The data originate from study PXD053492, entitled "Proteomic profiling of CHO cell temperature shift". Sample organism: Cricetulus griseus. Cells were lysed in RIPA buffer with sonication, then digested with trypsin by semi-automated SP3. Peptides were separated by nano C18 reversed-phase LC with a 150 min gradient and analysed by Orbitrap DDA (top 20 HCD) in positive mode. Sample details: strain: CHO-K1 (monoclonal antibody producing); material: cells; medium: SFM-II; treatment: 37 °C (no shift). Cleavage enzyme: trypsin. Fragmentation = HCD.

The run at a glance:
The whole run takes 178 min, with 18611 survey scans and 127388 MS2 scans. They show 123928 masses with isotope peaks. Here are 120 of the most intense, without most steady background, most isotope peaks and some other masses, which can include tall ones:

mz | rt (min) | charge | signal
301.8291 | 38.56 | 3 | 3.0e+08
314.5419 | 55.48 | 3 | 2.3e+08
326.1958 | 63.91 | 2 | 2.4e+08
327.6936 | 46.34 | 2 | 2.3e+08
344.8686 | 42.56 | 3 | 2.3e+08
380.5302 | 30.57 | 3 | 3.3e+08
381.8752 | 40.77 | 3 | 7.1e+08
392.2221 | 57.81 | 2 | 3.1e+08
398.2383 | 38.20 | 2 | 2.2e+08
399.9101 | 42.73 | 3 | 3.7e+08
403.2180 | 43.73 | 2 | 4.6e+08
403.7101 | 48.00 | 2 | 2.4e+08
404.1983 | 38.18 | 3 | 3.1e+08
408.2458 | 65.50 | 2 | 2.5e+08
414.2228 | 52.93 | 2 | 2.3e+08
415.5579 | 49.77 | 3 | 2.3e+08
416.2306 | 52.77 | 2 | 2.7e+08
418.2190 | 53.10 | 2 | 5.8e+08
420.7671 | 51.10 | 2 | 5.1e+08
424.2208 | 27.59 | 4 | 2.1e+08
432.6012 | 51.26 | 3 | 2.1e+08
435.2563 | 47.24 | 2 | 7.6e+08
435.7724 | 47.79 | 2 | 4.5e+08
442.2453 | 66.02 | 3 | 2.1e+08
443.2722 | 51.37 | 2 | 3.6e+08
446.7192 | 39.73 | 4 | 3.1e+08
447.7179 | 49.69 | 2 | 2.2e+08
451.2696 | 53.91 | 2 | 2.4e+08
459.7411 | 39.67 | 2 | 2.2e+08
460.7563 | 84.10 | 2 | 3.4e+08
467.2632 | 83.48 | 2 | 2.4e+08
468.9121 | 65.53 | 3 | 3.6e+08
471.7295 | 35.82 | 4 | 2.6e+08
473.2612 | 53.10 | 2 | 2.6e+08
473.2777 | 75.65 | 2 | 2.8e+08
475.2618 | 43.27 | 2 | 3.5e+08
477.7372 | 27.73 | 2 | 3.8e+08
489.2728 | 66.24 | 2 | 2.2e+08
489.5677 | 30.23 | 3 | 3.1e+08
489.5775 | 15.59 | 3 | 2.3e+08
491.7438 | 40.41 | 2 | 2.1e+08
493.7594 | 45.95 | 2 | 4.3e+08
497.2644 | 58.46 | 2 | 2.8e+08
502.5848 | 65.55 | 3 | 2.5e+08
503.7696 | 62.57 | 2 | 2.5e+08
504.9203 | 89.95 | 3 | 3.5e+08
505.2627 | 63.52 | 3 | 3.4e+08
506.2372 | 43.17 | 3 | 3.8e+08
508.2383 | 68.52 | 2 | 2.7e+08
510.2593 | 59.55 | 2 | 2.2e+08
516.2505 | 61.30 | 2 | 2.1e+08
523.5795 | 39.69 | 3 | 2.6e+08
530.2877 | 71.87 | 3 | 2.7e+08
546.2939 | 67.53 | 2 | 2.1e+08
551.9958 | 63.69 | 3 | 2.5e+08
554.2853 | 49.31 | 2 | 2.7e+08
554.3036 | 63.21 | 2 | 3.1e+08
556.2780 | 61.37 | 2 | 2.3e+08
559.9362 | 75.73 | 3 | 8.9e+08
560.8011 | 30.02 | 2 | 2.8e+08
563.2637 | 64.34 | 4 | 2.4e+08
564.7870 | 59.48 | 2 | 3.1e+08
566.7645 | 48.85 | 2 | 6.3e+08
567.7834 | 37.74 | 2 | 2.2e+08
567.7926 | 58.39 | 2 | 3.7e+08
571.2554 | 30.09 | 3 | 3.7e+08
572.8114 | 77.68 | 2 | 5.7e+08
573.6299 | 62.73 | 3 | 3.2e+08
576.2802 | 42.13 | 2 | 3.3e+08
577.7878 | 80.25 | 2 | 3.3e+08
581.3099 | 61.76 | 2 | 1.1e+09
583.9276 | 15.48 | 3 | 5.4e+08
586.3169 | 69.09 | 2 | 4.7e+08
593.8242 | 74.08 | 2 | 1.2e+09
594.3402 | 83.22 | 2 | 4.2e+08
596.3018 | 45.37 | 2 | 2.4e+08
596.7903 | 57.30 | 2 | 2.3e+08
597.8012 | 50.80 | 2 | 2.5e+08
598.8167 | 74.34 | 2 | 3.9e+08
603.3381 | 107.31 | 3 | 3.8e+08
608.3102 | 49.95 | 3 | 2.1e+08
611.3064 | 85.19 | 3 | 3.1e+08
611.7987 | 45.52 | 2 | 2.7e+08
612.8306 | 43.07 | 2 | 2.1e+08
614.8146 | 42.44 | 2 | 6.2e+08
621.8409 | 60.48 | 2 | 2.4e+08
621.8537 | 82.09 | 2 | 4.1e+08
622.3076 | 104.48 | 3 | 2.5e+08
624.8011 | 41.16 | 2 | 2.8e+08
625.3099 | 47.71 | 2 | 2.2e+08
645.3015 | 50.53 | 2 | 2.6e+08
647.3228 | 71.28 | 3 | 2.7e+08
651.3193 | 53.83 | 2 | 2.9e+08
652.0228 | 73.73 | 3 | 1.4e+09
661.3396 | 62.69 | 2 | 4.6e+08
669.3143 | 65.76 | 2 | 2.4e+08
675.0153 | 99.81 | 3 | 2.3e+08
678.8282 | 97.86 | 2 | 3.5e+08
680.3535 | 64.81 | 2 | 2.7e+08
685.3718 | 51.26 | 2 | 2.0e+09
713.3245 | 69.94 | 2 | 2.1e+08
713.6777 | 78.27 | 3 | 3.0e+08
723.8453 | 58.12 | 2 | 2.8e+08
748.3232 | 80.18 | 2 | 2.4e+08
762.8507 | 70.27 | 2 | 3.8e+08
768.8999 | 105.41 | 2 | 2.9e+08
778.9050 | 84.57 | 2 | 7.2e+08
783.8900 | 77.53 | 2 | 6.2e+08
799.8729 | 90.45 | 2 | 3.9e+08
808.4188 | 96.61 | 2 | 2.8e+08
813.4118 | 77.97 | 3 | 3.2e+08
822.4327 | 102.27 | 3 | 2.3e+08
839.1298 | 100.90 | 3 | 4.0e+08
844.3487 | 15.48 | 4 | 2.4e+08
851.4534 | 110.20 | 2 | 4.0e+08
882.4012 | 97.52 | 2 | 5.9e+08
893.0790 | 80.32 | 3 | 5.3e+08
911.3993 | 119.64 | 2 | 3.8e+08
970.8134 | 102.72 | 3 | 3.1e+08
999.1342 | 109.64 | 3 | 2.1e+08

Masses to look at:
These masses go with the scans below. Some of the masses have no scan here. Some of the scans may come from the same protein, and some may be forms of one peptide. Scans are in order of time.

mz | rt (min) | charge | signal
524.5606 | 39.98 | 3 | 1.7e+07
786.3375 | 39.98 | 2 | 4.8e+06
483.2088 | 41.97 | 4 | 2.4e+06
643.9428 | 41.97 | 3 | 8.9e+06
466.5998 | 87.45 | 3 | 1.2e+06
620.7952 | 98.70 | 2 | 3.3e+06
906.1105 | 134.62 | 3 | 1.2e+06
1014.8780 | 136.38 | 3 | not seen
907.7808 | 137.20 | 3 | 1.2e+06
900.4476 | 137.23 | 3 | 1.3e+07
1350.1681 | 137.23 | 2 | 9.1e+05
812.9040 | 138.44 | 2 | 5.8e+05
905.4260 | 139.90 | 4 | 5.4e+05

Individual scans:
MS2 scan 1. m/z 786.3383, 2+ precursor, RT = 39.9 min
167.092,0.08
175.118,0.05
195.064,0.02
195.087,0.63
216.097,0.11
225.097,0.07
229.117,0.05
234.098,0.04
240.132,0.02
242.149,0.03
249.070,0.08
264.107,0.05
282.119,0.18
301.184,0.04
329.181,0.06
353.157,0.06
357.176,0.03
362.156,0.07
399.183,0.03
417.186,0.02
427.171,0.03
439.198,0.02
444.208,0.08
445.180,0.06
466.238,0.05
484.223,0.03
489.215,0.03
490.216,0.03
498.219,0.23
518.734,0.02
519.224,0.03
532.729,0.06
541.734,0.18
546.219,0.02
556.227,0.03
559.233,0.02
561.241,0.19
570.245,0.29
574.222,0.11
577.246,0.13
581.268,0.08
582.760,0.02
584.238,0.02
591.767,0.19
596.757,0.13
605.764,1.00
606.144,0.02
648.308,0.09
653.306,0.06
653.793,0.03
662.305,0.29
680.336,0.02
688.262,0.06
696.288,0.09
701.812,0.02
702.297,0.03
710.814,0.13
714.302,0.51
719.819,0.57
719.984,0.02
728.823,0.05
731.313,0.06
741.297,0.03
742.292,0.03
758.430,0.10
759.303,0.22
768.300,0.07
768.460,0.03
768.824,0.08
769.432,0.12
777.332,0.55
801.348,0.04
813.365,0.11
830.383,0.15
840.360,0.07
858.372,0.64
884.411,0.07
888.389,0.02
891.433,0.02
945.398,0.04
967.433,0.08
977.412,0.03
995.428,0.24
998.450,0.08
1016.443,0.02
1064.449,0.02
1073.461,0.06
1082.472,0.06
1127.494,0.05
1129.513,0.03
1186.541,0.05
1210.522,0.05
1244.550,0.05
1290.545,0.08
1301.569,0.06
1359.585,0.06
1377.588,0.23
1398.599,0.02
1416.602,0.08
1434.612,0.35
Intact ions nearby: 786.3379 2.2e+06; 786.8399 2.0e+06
Fragment assignments: y(2) +DD = 249.07, y(3) +L = 362.16, y(5) +GA = 490.22, y(6) +S = 577.25, y(7) +H = 714.30, y(8) +V = 813.37, y(9) +A = 884.41, y(10) +N = 998.45, y(11) +E = 1127.49, y(12) +Y = 1290.55, y(13) +S = 1377.59, y(14) +G = 1434.61, b(2) +HG = 195.09, b(3) +S = 282.12, b(4) +Y = 445.18, b(5) +E = 574.22, b(6) +N = 688.26, b(7) +A = 759.30, b(8) +V = 858.37, b(9) +H = 995.43, b(9)^2+ = 498.22, b(10) +S = 1082.47, b(10)^2+ = 541.73, b(11)^2+ +G = 570.25, b(12) +A = 1210.52, b(12)^2+ = 605.76, b(13)^2+ +L = 662.31, b(14)^2+ +D = 719.82, y(6)-H2O = 559.23, y(7)-H2O = 696.29, y(13)-H2O = 1359.59, y(14)-H2O = 1416.60, b(3)-H2O = 264.11, b(4)-H2O = 427.17, b(7)-H2O = 741.30, b(8)-H2O = 840.36, b(9)-H2O = 977.41, b(9)-H2O^2+ = 489.22, b(10)-H2O = 1064.45, b(10)-H2O^2+ = 532.73, b(11)-H2O^2+ = 561.24, b(12)-H2O^2+ = 596.76, b(13)-H2O^2+ = 653.31, b(13)-NH3^2+ = 653.79, b(14)-H2O^2+ = 710.81, a(2) = 167.09, a(4) = 417.19, a(7) = 731.31, a(9) = 967.43, parent-H2O^2+ = 777.33, int(SGA) = 216.10, int(HS) = 225.10, int(LD) = 229.12, int(GAL) = 242.15, int(SGAL) = 329.18, int(HSGA) = 353.16, int(GALD) = 357.18
First choice: HGSYENAVHSGALDD, secure
Protein: T-complex protein 1 subunit alpha (TCP1, P18279)

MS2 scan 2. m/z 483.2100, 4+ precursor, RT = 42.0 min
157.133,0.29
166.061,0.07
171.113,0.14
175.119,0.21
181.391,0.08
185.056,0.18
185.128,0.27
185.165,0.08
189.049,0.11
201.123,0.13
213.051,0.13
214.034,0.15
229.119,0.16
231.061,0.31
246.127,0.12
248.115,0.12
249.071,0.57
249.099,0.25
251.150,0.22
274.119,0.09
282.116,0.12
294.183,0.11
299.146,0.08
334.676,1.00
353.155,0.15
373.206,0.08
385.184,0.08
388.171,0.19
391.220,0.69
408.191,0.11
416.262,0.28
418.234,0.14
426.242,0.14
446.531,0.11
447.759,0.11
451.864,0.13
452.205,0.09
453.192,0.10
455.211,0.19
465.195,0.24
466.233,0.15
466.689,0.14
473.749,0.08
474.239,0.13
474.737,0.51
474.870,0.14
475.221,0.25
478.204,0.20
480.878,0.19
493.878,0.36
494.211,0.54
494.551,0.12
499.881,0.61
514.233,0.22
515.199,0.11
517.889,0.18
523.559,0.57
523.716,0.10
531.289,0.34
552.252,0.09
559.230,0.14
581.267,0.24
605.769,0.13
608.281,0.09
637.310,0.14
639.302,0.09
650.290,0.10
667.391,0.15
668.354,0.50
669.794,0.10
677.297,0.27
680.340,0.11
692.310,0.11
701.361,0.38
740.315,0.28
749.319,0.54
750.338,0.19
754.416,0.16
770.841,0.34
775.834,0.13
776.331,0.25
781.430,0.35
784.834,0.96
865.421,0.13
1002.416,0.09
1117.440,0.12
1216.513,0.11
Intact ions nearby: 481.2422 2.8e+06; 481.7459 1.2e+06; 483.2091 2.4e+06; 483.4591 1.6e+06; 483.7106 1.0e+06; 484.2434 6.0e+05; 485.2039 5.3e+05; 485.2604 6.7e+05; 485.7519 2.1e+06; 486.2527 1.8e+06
Relative to scan 1, the neutral mass is about 358.15 Da heavier. Shared peaks include scan 1's y(2). Shifted by that mass, divided by the ion's charge: scan 1's b(7) to 1117.44 (b(10) here), b(8) to 1216.51 (b(11) here), b(9)^2+ to 677.30 (b(12)^2+ here), b(11)^2+ to 749.32 (b(14)^2+ here), b(12)^2+ to 784.83 (b(15)^2+ here).
Fragment assignments: y(2) +DD = 249.07, b(2) +DD = 231.06, b(8)^2+ = 466.69, b(9)^2+ +N = 523.72, b(10) +A = 1117.44, b(10)^2+ = 559.23, b(11) +V = 1216.51, b(12)^2+ +H = 677.30, b(12)^3+ = 451.86, b(13)^3+ +S = 480.88, b(14)^2+ +G = 749.32, b(14)^3+ = 499.88, b(15)^2+ +A = 784.83, b(15)^3+ = 523.56, b(2)-H2O = 213.05, b(4)-H2O = 478.20, b(9)-NH3^2+ = 515.20, b(14)-H2O^2+ = 740.32, b(15)-H2O^2+ = 775.83, b(15)-NH3^2+ = 776.33, int(HSGA) = 353.16
First choice: DDKHGSYENAVHSGALDD, secure
Protein: T-complex protein 1 subunit alpha (TCP1, P18279)

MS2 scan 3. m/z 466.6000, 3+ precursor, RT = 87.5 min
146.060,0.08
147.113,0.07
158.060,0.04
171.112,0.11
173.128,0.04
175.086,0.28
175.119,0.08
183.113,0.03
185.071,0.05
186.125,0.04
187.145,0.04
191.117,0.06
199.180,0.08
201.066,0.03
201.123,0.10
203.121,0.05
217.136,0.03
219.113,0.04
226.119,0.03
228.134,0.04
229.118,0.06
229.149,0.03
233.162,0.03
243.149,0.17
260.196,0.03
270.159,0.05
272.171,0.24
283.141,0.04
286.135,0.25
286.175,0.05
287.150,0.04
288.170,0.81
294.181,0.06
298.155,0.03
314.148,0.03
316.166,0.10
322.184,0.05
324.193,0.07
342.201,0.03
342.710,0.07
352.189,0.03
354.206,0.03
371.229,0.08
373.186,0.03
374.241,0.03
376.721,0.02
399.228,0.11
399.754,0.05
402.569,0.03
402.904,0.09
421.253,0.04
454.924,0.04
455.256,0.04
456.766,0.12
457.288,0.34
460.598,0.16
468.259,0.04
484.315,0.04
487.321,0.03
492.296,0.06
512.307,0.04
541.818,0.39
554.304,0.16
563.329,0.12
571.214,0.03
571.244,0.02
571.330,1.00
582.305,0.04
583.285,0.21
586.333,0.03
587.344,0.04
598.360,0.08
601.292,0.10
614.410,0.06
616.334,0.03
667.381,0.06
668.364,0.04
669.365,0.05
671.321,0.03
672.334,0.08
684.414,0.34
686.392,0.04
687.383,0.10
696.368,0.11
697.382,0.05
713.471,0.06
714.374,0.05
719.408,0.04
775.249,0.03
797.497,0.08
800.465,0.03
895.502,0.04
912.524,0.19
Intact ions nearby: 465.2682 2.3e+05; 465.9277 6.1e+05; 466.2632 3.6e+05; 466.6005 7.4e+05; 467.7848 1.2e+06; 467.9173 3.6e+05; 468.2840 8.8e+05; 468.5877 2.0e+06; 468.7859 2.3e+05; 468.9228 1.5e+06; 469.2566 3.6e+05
Fragment assignments: y(1) +R = 175.12, y(2) +P = 272.17, y(4) +GK = 457.29, y(4)^2+ = 229.15, y(5) +N = 571.33, y(6) +I = 684.41, y(6)^2+ = 342.71, y(7) +L = 797.50, y(8) +D = 912.52, y(8)^2+ = 456.77, y(10)^2+ +GL = 541.82, y(11)^2+ +I = 598.36, b(2) +W(+15.99)I = 316.17, b(3) +G = 373.19, b(5) +LD = 601.29, b(6) +L = 714.37, y(5)-NH3 = 554.30, y(6)-NH3 = 667.38, y(8)-NH3 = 895.50, b(2)-H2O = 298.16, b(4)-H2O = 468.26, b(5)-H2O = 583.29, b(6)-H2O = 696.37, a(1) = 175.09, a(2) = 288.17, parent-H2O^3+ = 460.60, int(IG) = 171.11, int(GK) = 186.13, int(LD-CO) = 201.12, int(IN) = 228.13, int(LD) = 229.12, int(LDL) = 342.20
First choice: W(+15.99)IGLDLINGKPR, probable
Protein: T-complex protein 1 subunit alpha (TCP1, P18279)

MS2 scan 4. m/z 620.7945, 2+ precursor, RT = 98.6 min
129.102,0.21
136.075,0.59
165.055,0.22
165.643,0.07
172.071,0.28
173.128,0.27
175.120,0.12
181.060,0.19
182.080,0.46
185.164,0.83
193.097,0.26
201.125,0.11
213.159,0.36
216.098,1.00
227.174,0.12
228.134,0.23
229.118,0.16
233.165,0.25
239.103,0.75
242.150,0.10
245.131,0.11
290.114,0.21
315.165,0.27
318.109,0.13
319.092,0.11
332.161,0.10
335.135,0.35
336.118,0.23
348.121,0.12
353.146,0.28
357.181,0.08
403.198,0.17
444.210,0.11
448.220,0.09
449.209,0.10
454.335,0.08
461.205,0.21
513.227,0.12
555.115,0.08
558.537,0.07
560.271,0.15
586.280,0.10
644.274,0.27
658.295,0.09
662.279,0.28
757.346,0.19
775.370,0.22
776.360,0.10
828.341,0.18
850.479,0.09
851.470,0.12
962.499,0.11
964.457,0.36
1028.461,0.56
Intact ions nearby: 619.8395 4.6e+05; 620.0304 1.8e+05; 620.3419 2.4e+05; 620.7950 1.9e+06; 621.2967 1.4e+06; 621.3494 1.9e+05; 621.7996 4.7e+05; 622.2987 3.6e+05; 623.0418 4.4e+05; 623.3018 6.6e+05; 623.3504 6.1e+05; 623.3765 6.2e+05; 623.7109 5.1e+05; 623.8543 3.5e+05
Fragment assignments: y(1) +Y = 182.08, y(2) +G = 239.10, y(3) +N = 353.15, b(2) +SQ = 216.10, b(3) +V = 315.17, b(4) +E = 444.21, b(6) +SM = 662.28, b(7) +L = 775.37, y(3)-H2O = 335.14, y(3)-NH3 = 336.12, y(4)-H2O = 448.22, y(4)-NH3 = 449.21, b(5)-H2O = 513.23, b(6)-H2O = 644.27, b(7)-H2O = 757.35, int(ESM) = 348.12, int(ESML) = 461.21, immonium Y = 136.08
First choice: SQVESMLINGY, secure
Protein: T-complex protein 1 subunit alpha (TCP1, P18279)

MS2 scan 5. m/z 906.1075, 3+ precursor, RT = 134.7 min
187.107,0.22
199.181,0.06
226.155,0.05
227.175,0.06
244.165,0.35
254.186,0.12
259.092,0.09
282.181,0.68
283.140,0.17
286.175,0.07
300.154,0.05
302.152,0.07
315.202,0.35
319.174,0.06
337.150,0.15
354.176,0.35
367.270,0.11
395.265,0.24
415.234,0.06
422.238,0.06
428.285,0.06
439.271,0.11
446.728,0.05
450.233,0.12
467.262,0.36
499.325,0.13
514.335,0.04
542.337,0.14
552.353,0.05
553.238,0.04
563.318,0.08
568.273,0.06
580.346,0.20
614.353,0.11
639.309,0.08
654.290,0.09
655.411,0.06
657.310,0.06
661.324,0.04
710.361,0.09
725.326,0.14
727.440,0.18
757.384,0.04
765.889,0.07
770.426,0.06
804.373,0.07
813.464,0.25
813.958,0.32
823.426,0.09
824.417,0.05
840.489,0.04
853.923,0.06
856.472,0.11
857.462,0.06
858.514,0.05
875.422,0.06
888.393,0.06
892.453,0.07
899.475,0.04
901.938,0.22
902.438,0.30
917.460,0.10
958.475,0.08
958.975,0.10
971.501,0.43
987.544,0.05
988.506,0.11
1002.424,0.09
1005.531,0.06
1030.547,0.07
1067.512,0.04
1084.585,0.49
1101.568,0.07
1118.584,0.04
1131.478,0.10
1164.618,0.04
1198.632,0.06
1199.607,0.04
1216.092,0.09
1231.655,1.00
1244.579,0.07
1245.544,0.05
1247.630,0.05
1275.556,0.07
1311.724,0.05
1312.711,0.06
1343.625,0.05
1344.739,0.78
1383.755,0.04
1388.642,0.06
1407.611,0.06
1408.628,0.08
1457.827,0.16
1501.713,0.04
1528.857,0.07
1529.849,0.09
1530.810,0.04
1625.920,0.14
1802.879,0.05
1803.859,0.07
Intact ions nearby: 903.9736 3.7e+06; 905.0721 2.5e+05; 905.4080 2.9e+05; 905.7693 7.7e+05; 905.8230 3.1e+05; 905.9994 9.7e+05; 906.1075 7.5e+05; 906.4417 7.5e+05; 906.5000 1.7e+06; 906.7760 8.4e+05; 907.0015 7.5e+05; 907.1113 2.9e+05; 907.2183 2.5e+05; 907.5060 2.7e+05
Fragment assignments: y(3) +GSR = 319.17, y(5) +SM(+15.99) = 553.24, y(6) +T = 654.29, y(7) +A = 725.33, y(8) +Y = 888.39, y(9) +N = 1002.42, y(10) +E = 1131.48, y(11) +L = 1244.58, y(12) +Y = 1407.61, y(14)^2+ +SI = 804.37, b(2) +SV = 187.11, b(3) +V = 286.18, y(3)-NH3 = 302.15, y(7)-CH4SO = 661.32, y(12)-CH4SO = 1343.63, b(5)-H2O = 422.24
First choice: SVVPGGGAVEAALSIYLENYATSM(+15.99)GSR selected as M+1, uncertain
Protein: T-complex protein 1 subunit alpha (TCP1, P18279), if the peptide is right

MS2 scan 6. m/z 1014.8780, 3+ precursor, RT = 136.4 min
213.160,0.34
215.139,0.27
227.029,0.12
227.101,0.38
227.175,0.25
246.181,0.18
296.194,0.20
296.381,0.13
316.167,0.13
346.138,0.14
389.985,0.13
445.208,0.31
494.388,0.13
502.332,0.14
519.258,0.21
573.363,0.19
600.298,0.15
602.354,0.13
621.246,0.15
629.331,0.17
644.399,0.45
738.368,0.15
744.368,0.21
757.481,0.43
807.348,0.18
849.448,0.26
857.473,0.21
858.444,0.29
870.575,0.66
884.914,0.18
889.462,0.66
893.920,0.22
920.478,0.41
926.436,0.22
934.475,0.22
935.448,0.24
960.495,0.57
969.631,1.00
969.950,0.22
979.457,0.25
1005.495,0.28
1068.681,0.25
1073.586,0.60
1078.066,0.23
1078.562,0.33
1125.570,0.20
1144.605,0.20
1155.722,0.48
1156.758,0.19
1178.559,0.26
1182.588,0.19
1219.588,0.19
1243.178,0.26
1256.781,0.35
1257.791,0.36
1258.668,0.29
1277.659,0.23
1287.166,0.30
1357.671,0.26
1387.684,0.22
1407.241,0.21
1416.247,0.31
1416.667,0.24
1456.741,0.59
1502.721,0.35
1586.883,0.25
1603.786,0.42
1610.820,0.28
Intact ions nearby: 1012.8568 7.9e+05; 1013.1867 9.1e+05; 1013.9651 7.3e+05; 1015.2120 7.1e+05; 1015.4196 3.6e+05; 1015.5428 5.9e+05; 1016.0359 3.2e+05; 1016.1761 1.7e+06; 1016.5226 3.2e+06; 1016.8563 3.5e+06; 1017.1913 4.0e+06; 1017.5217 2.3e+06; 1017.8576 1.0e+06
Fragment assignments: y(4) = 502.33, y(5) +A = 573.36, y(6) +A = 644.40, y(7) +I = 757.48, y(8) +I = 870.58, y(9) +V = 969.63, y(11) +SV = 1155.72, y(12) +T = 1256.78, y(16) = 1586.88, y(24)^2+ = 1243.18, b(2) +VL = 213.16, b(3) +C = 316.17, b(4) +E = 445.21, b(6) +LA = 629.33, b(7) +D = 744.37, b(12) = 1357.67, b(13) +V = 1456.74, b(17)^2+ = 893.92, y(27)-NH3^2+ = 1407.24, b(17)-H2O^2+ = 884.91, b(18)-H2O^2+ = 935.45, b(19)-NH3^2+ = 979.46, y(12) 13C = 1257.79
First choice: VLCELADLQDKEVGDGTTSVVIIAAELLK, secure
Protein: T-complex protein 1 subunit alpha (TCP1, P18279)

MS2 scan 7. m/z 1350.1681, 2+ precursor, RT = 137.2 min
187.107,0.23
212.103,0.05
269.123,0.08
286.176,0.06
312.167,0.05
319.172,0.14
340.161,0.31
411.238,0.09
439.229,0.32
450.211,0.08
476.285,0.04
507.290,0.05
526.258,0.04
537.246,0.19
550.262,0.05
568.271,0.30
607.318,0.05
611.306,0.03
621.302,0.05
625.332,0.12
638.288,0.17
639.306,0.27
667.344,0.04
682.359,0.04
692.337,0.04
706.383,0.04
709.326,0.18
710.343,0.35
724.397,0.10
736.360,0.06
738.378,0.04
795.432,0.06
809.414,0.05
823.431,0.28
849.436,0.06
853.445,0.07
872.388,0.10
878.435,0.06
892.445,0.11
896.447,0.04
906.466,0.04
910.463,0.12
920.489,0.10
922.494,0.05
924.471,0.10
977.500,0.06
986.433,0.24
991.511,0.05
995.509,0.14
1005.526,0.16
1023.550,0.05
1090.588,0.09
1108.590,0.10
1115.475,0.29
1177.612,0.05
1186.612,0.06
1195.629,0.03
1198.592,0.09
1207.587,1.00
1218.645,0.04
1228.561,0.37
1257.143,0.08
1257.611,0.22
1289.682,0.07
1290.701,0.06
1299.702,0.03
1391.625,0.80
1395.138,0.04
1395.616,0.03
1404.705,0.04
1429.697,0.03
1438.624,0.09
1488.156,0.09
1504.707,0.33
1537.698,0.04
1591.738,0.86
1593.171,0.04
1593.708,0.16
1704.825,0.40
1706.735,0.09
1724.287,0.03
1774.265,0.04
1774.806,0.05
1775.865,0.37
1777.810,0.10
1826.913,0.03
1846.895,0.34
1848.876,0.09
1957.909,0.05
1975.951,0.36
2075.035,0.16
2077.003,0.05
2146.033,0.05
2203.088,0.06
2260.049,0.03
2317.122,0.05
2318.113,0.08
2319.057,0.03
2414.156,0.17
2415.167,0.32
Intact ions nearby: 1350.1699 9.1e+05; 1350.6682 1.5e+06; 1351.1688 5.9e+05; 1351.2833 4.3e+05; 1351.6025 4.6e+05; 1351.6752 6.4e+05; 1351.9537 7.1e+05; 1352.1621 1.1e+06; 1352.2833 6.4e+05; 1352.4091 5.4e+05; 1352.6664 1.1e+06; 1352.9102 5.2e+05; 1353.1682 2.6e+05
Fragment assignments: y(3) +GSR = 319.17, y(4) +M = 450.21, y(5) +S = 537.25, y(6) +T = 638.29, y(7) +A = 709.33, y(8) +Y = 872.39, y(9) +N = 986.43, y(10) +E = 1115.48, y(11) +L = 1228.56, y(12) +Y = 1391.63, y(13) +I = 1504.71, y(14) +S = 1591.74, y(15) +L = 1704.83, y(16) +A = 1775.87, y(17) +A = 1846.90, y(18) +E = 1975.95, y(19) +V = 2075.04, y(20) +A = 2146.03, y(21) +G = 2203.09, y(22) +G = 2260.05, y(23) +G = 2317.12, y(24) +P = 2414.16, y(24)^2+ = 1207.59, b(2) +SV = 187.11, b(3) +V = 286.18, b(8) = 625.33, b(9) +V = 724.40, b(10) +E = 853.45, b(11) +A = 924.47, b(12) +A = 995.51, b(13) +L = 1108.59, b(14) +S = 1195.63, y(18)-H2O = 1957.91, y(24)-H2O^2+ = 1198.59, b(8)-H2O = 607.32, b(9)-H2O = 706.38, b(11)-H2O = 906.47, b(12)-H2O = 977.50, b(13)-H2O = 1090.59, b(14)-H2O = 1177.61, b(15)-H2O = 1290.70, int(PGG) = 212.10, int(PGGG) = 269.12, int(PGGGA) = 340.16, int(PGGGAV) = 439.23, y(23) 13C = 2318.11, y(24) 13C = 2415.17
First choice: SVVPGGGAVEAALSIYLENYATSMGSR, secure
Protein: T-complex protein 1 subunit alpha (TCP1, P18279)
Likely interfering peptide: GILGYTEDQVVSC(+57.02)DFNSDSHSSTFDAGAGIALNDNFVK [z=3] - y(4) = 507.29, y(6) = 736.36, y(12) = 1218.65, y(13) = 1289.68, y(14) = 1404.71

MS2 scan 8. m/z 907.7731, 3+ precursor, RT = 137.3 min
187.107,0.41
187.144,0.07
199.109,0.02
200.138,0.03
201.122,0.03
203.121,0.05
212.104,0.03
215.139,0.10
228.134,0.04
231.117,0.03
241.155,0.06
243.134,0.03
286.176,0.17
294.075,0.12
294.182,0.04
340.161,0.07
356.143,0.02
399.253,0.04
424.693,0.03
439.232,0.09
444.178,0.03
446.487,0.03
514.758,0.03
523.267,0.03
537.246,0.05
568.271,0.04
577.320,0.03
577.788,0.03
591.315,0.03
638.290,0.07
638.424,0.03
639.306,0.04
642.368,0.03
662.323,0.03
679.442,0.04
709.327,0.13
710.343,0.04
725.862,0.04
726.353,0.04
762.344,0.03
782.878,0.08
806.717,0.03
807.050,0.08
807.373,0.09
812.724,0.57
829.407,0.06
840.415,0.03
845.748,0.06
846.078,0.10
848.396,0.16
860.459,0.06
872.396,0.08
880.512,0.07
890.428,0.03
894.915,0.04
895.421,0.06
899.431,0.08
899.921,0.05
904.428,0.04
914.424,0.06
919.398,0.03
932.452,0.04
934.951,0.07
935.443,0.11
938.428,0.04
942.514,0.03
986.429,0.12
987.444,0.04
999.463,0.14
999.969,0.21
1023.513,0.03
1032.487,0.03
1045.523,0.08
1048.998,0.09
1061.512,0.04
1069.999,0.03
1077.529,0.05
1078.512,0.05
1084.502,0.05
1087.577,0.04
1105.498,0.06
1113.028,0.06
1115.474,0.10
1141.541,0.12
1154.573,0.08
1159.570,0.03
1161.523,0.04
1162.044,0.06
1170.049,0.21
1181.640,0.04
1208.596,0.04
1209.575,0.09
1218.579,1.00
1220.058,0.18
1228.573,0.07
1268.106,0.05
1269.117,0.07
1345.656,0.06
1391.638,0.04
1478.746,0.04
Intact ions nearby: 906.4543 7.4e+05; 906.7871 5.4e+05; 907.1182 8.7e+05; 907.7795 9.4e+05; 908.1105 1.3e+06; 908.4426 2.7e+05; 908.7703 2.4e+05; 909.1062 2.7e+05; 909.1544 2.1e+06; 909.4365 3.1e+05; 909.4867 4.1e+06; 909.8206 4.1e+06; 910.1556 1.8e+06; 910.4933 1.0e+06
Fragment assignments: none made
First choice: none found

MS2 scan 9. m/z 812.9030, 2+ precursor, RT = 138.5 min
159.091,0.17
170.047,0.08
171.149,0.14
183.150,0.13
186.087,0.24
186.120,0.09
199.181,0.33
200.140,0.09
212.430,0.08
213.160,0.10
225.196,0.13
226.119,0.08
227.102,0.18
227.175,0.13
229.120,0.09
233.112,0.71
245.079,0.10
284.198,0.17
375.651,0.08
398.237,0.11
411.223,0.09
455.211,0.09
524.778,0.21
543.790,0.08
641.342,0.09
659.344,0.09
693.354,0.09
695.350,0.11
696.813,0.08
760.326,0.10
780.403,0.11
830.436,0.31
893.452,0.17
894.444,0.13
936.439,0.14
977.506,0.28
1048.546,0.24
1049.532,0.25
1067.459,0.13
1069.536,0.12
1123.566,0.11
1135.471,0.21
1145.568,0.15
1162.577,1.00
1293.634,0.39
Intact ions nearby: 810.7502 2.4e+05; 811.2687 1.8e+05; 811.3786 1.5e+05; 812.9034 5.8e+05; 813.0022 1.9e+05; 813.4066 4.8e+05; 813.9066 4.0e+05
Fragment assignments: y(2) +VD = 233.11, b(2) +II = 227.18, b(3) +G = 284.20, b(8) = 830.44, b(9) +F = 977.51, b(10) +A = 1048.55, b(11) +N = 1162.58, b(12) +M = 1293.63, b(11)-NH3 = 1145.57, a(2) = 199.18, int(AN) = 186.09, int(IGIN) = 398.24
First choice: IIGINGDFFANMVVD, secure
Protein: T-complex protein 1 subunit alpha (TCP1, P18279)

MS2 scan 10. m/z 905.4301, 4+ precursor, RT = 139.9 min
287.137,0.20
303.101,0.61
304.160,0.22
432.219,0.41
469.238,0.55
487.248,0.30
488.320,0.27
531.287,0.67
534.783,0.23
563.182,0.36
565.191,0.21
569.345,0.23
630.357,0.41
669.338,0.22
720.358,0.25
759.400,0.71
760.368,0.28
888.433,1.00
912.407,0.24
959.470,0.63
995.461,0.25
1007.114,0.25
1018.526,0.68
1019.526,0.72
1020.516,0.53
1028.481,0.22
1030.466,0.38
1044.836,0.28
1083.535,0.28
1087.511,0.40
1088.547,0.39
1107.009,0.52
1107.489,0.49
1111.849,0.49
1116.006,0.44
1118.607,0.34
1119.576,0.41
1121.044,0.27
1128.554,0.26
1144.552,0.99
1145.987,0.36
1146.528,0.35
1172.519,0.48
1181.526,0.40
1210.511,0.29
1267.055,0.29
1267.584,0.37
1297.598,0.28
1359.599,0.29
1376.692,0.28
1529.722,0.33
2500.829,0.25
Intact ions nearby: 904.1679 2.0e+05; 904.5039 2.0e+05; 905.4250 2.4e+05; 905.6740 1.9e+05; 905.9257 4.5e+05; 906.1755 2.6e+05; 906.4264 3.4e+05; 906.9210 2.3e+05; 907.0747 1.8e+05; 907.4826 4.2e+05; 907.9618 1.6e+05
Fragment assignments: y(2) +ER = 304.16, y(3) +Q = 432.22, y(4) +V = 531.29, y(5) +V = 630.36, y(6) +E = 759.40, y(7) +E = 888.43, y(8) +A = 959.47, y(9) +Q = 1087.51, y(10) +G = 1144.55, y(20)^2+ = 1145.99, y(21)^2+ +E = 1210.51, y(22)^2+ +L = 1267.06, y(24)^2+ +AN = 1359.60, b(4) = 287.14, b(6) +SI = 487.25, b(6)-H2O = 469.24
First choice: ASGASILSTLANLEGEETFEATM(+15.99)LGQAEEVVQER, carrying a sodium ion in place of a proton (+21.982 Da) at an undetermined site, uncertain
Protein: T-complex protein 1 subunit alpha (TCP1, P18279), if the peptide is right

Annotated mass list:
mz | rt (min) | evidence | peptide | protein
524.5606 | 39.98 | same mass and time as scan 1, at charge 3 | HGSYENAVHSGALDD | TCP1
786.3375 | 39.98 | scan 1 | HGSYENAVHSGALDD | TCP1
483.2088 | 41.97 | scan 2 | DDKHGSYENAVHSGALDD | TCP1
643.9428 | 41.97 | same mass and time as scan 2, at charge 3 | DDKHGSYENAVHSGALDD | TCP1
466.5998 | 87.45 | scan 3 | W(+15.99)IGLDLINGKPR | TCP1
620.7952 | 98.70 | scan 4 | SQVESMLINGY | TCP1
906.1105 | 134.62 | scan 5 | SVVPGGGAVEAALSIYLENYATSM(+15.99)GSR selected as M+1 (only a guess) | TCP1, if the peptide is right
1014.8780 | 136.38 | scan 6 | VLCELADLQDKEVGDGTTSVVIIAAELLK | TCP1
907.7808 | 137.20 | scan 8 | unlabelled | -
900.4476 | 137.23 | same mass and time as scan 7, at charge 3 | SVVPGGGAVEAALSIYLENYATSMGSR | TCP1
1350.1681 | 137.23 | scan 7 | SVVPGGGAVEAALSIYLENYATSMGSR | TCP1
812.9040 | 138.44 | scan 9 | IIGINGDFFANMVVD | TCP1
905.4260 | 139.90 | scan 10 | ASGASILSTLANLEGEETFEATM(+15.99)LGQAEEVVQER with a sodium ion in place of a proton (+21.982 Da) (unlocalised) (only a guess) | TCP1, if the peptide is right

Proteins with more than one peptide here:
- Scans 1, 2, 3, 4, 6, 7 and 9: 7 peptides of T-complex protein 1 subunit alpha (TCP1, P18279). These scans cover residues 74-102, 160-174, 204-214, 407-433, 485-496 and 539-556 of its 556 residues. Scans 5 and 10 may belong here too.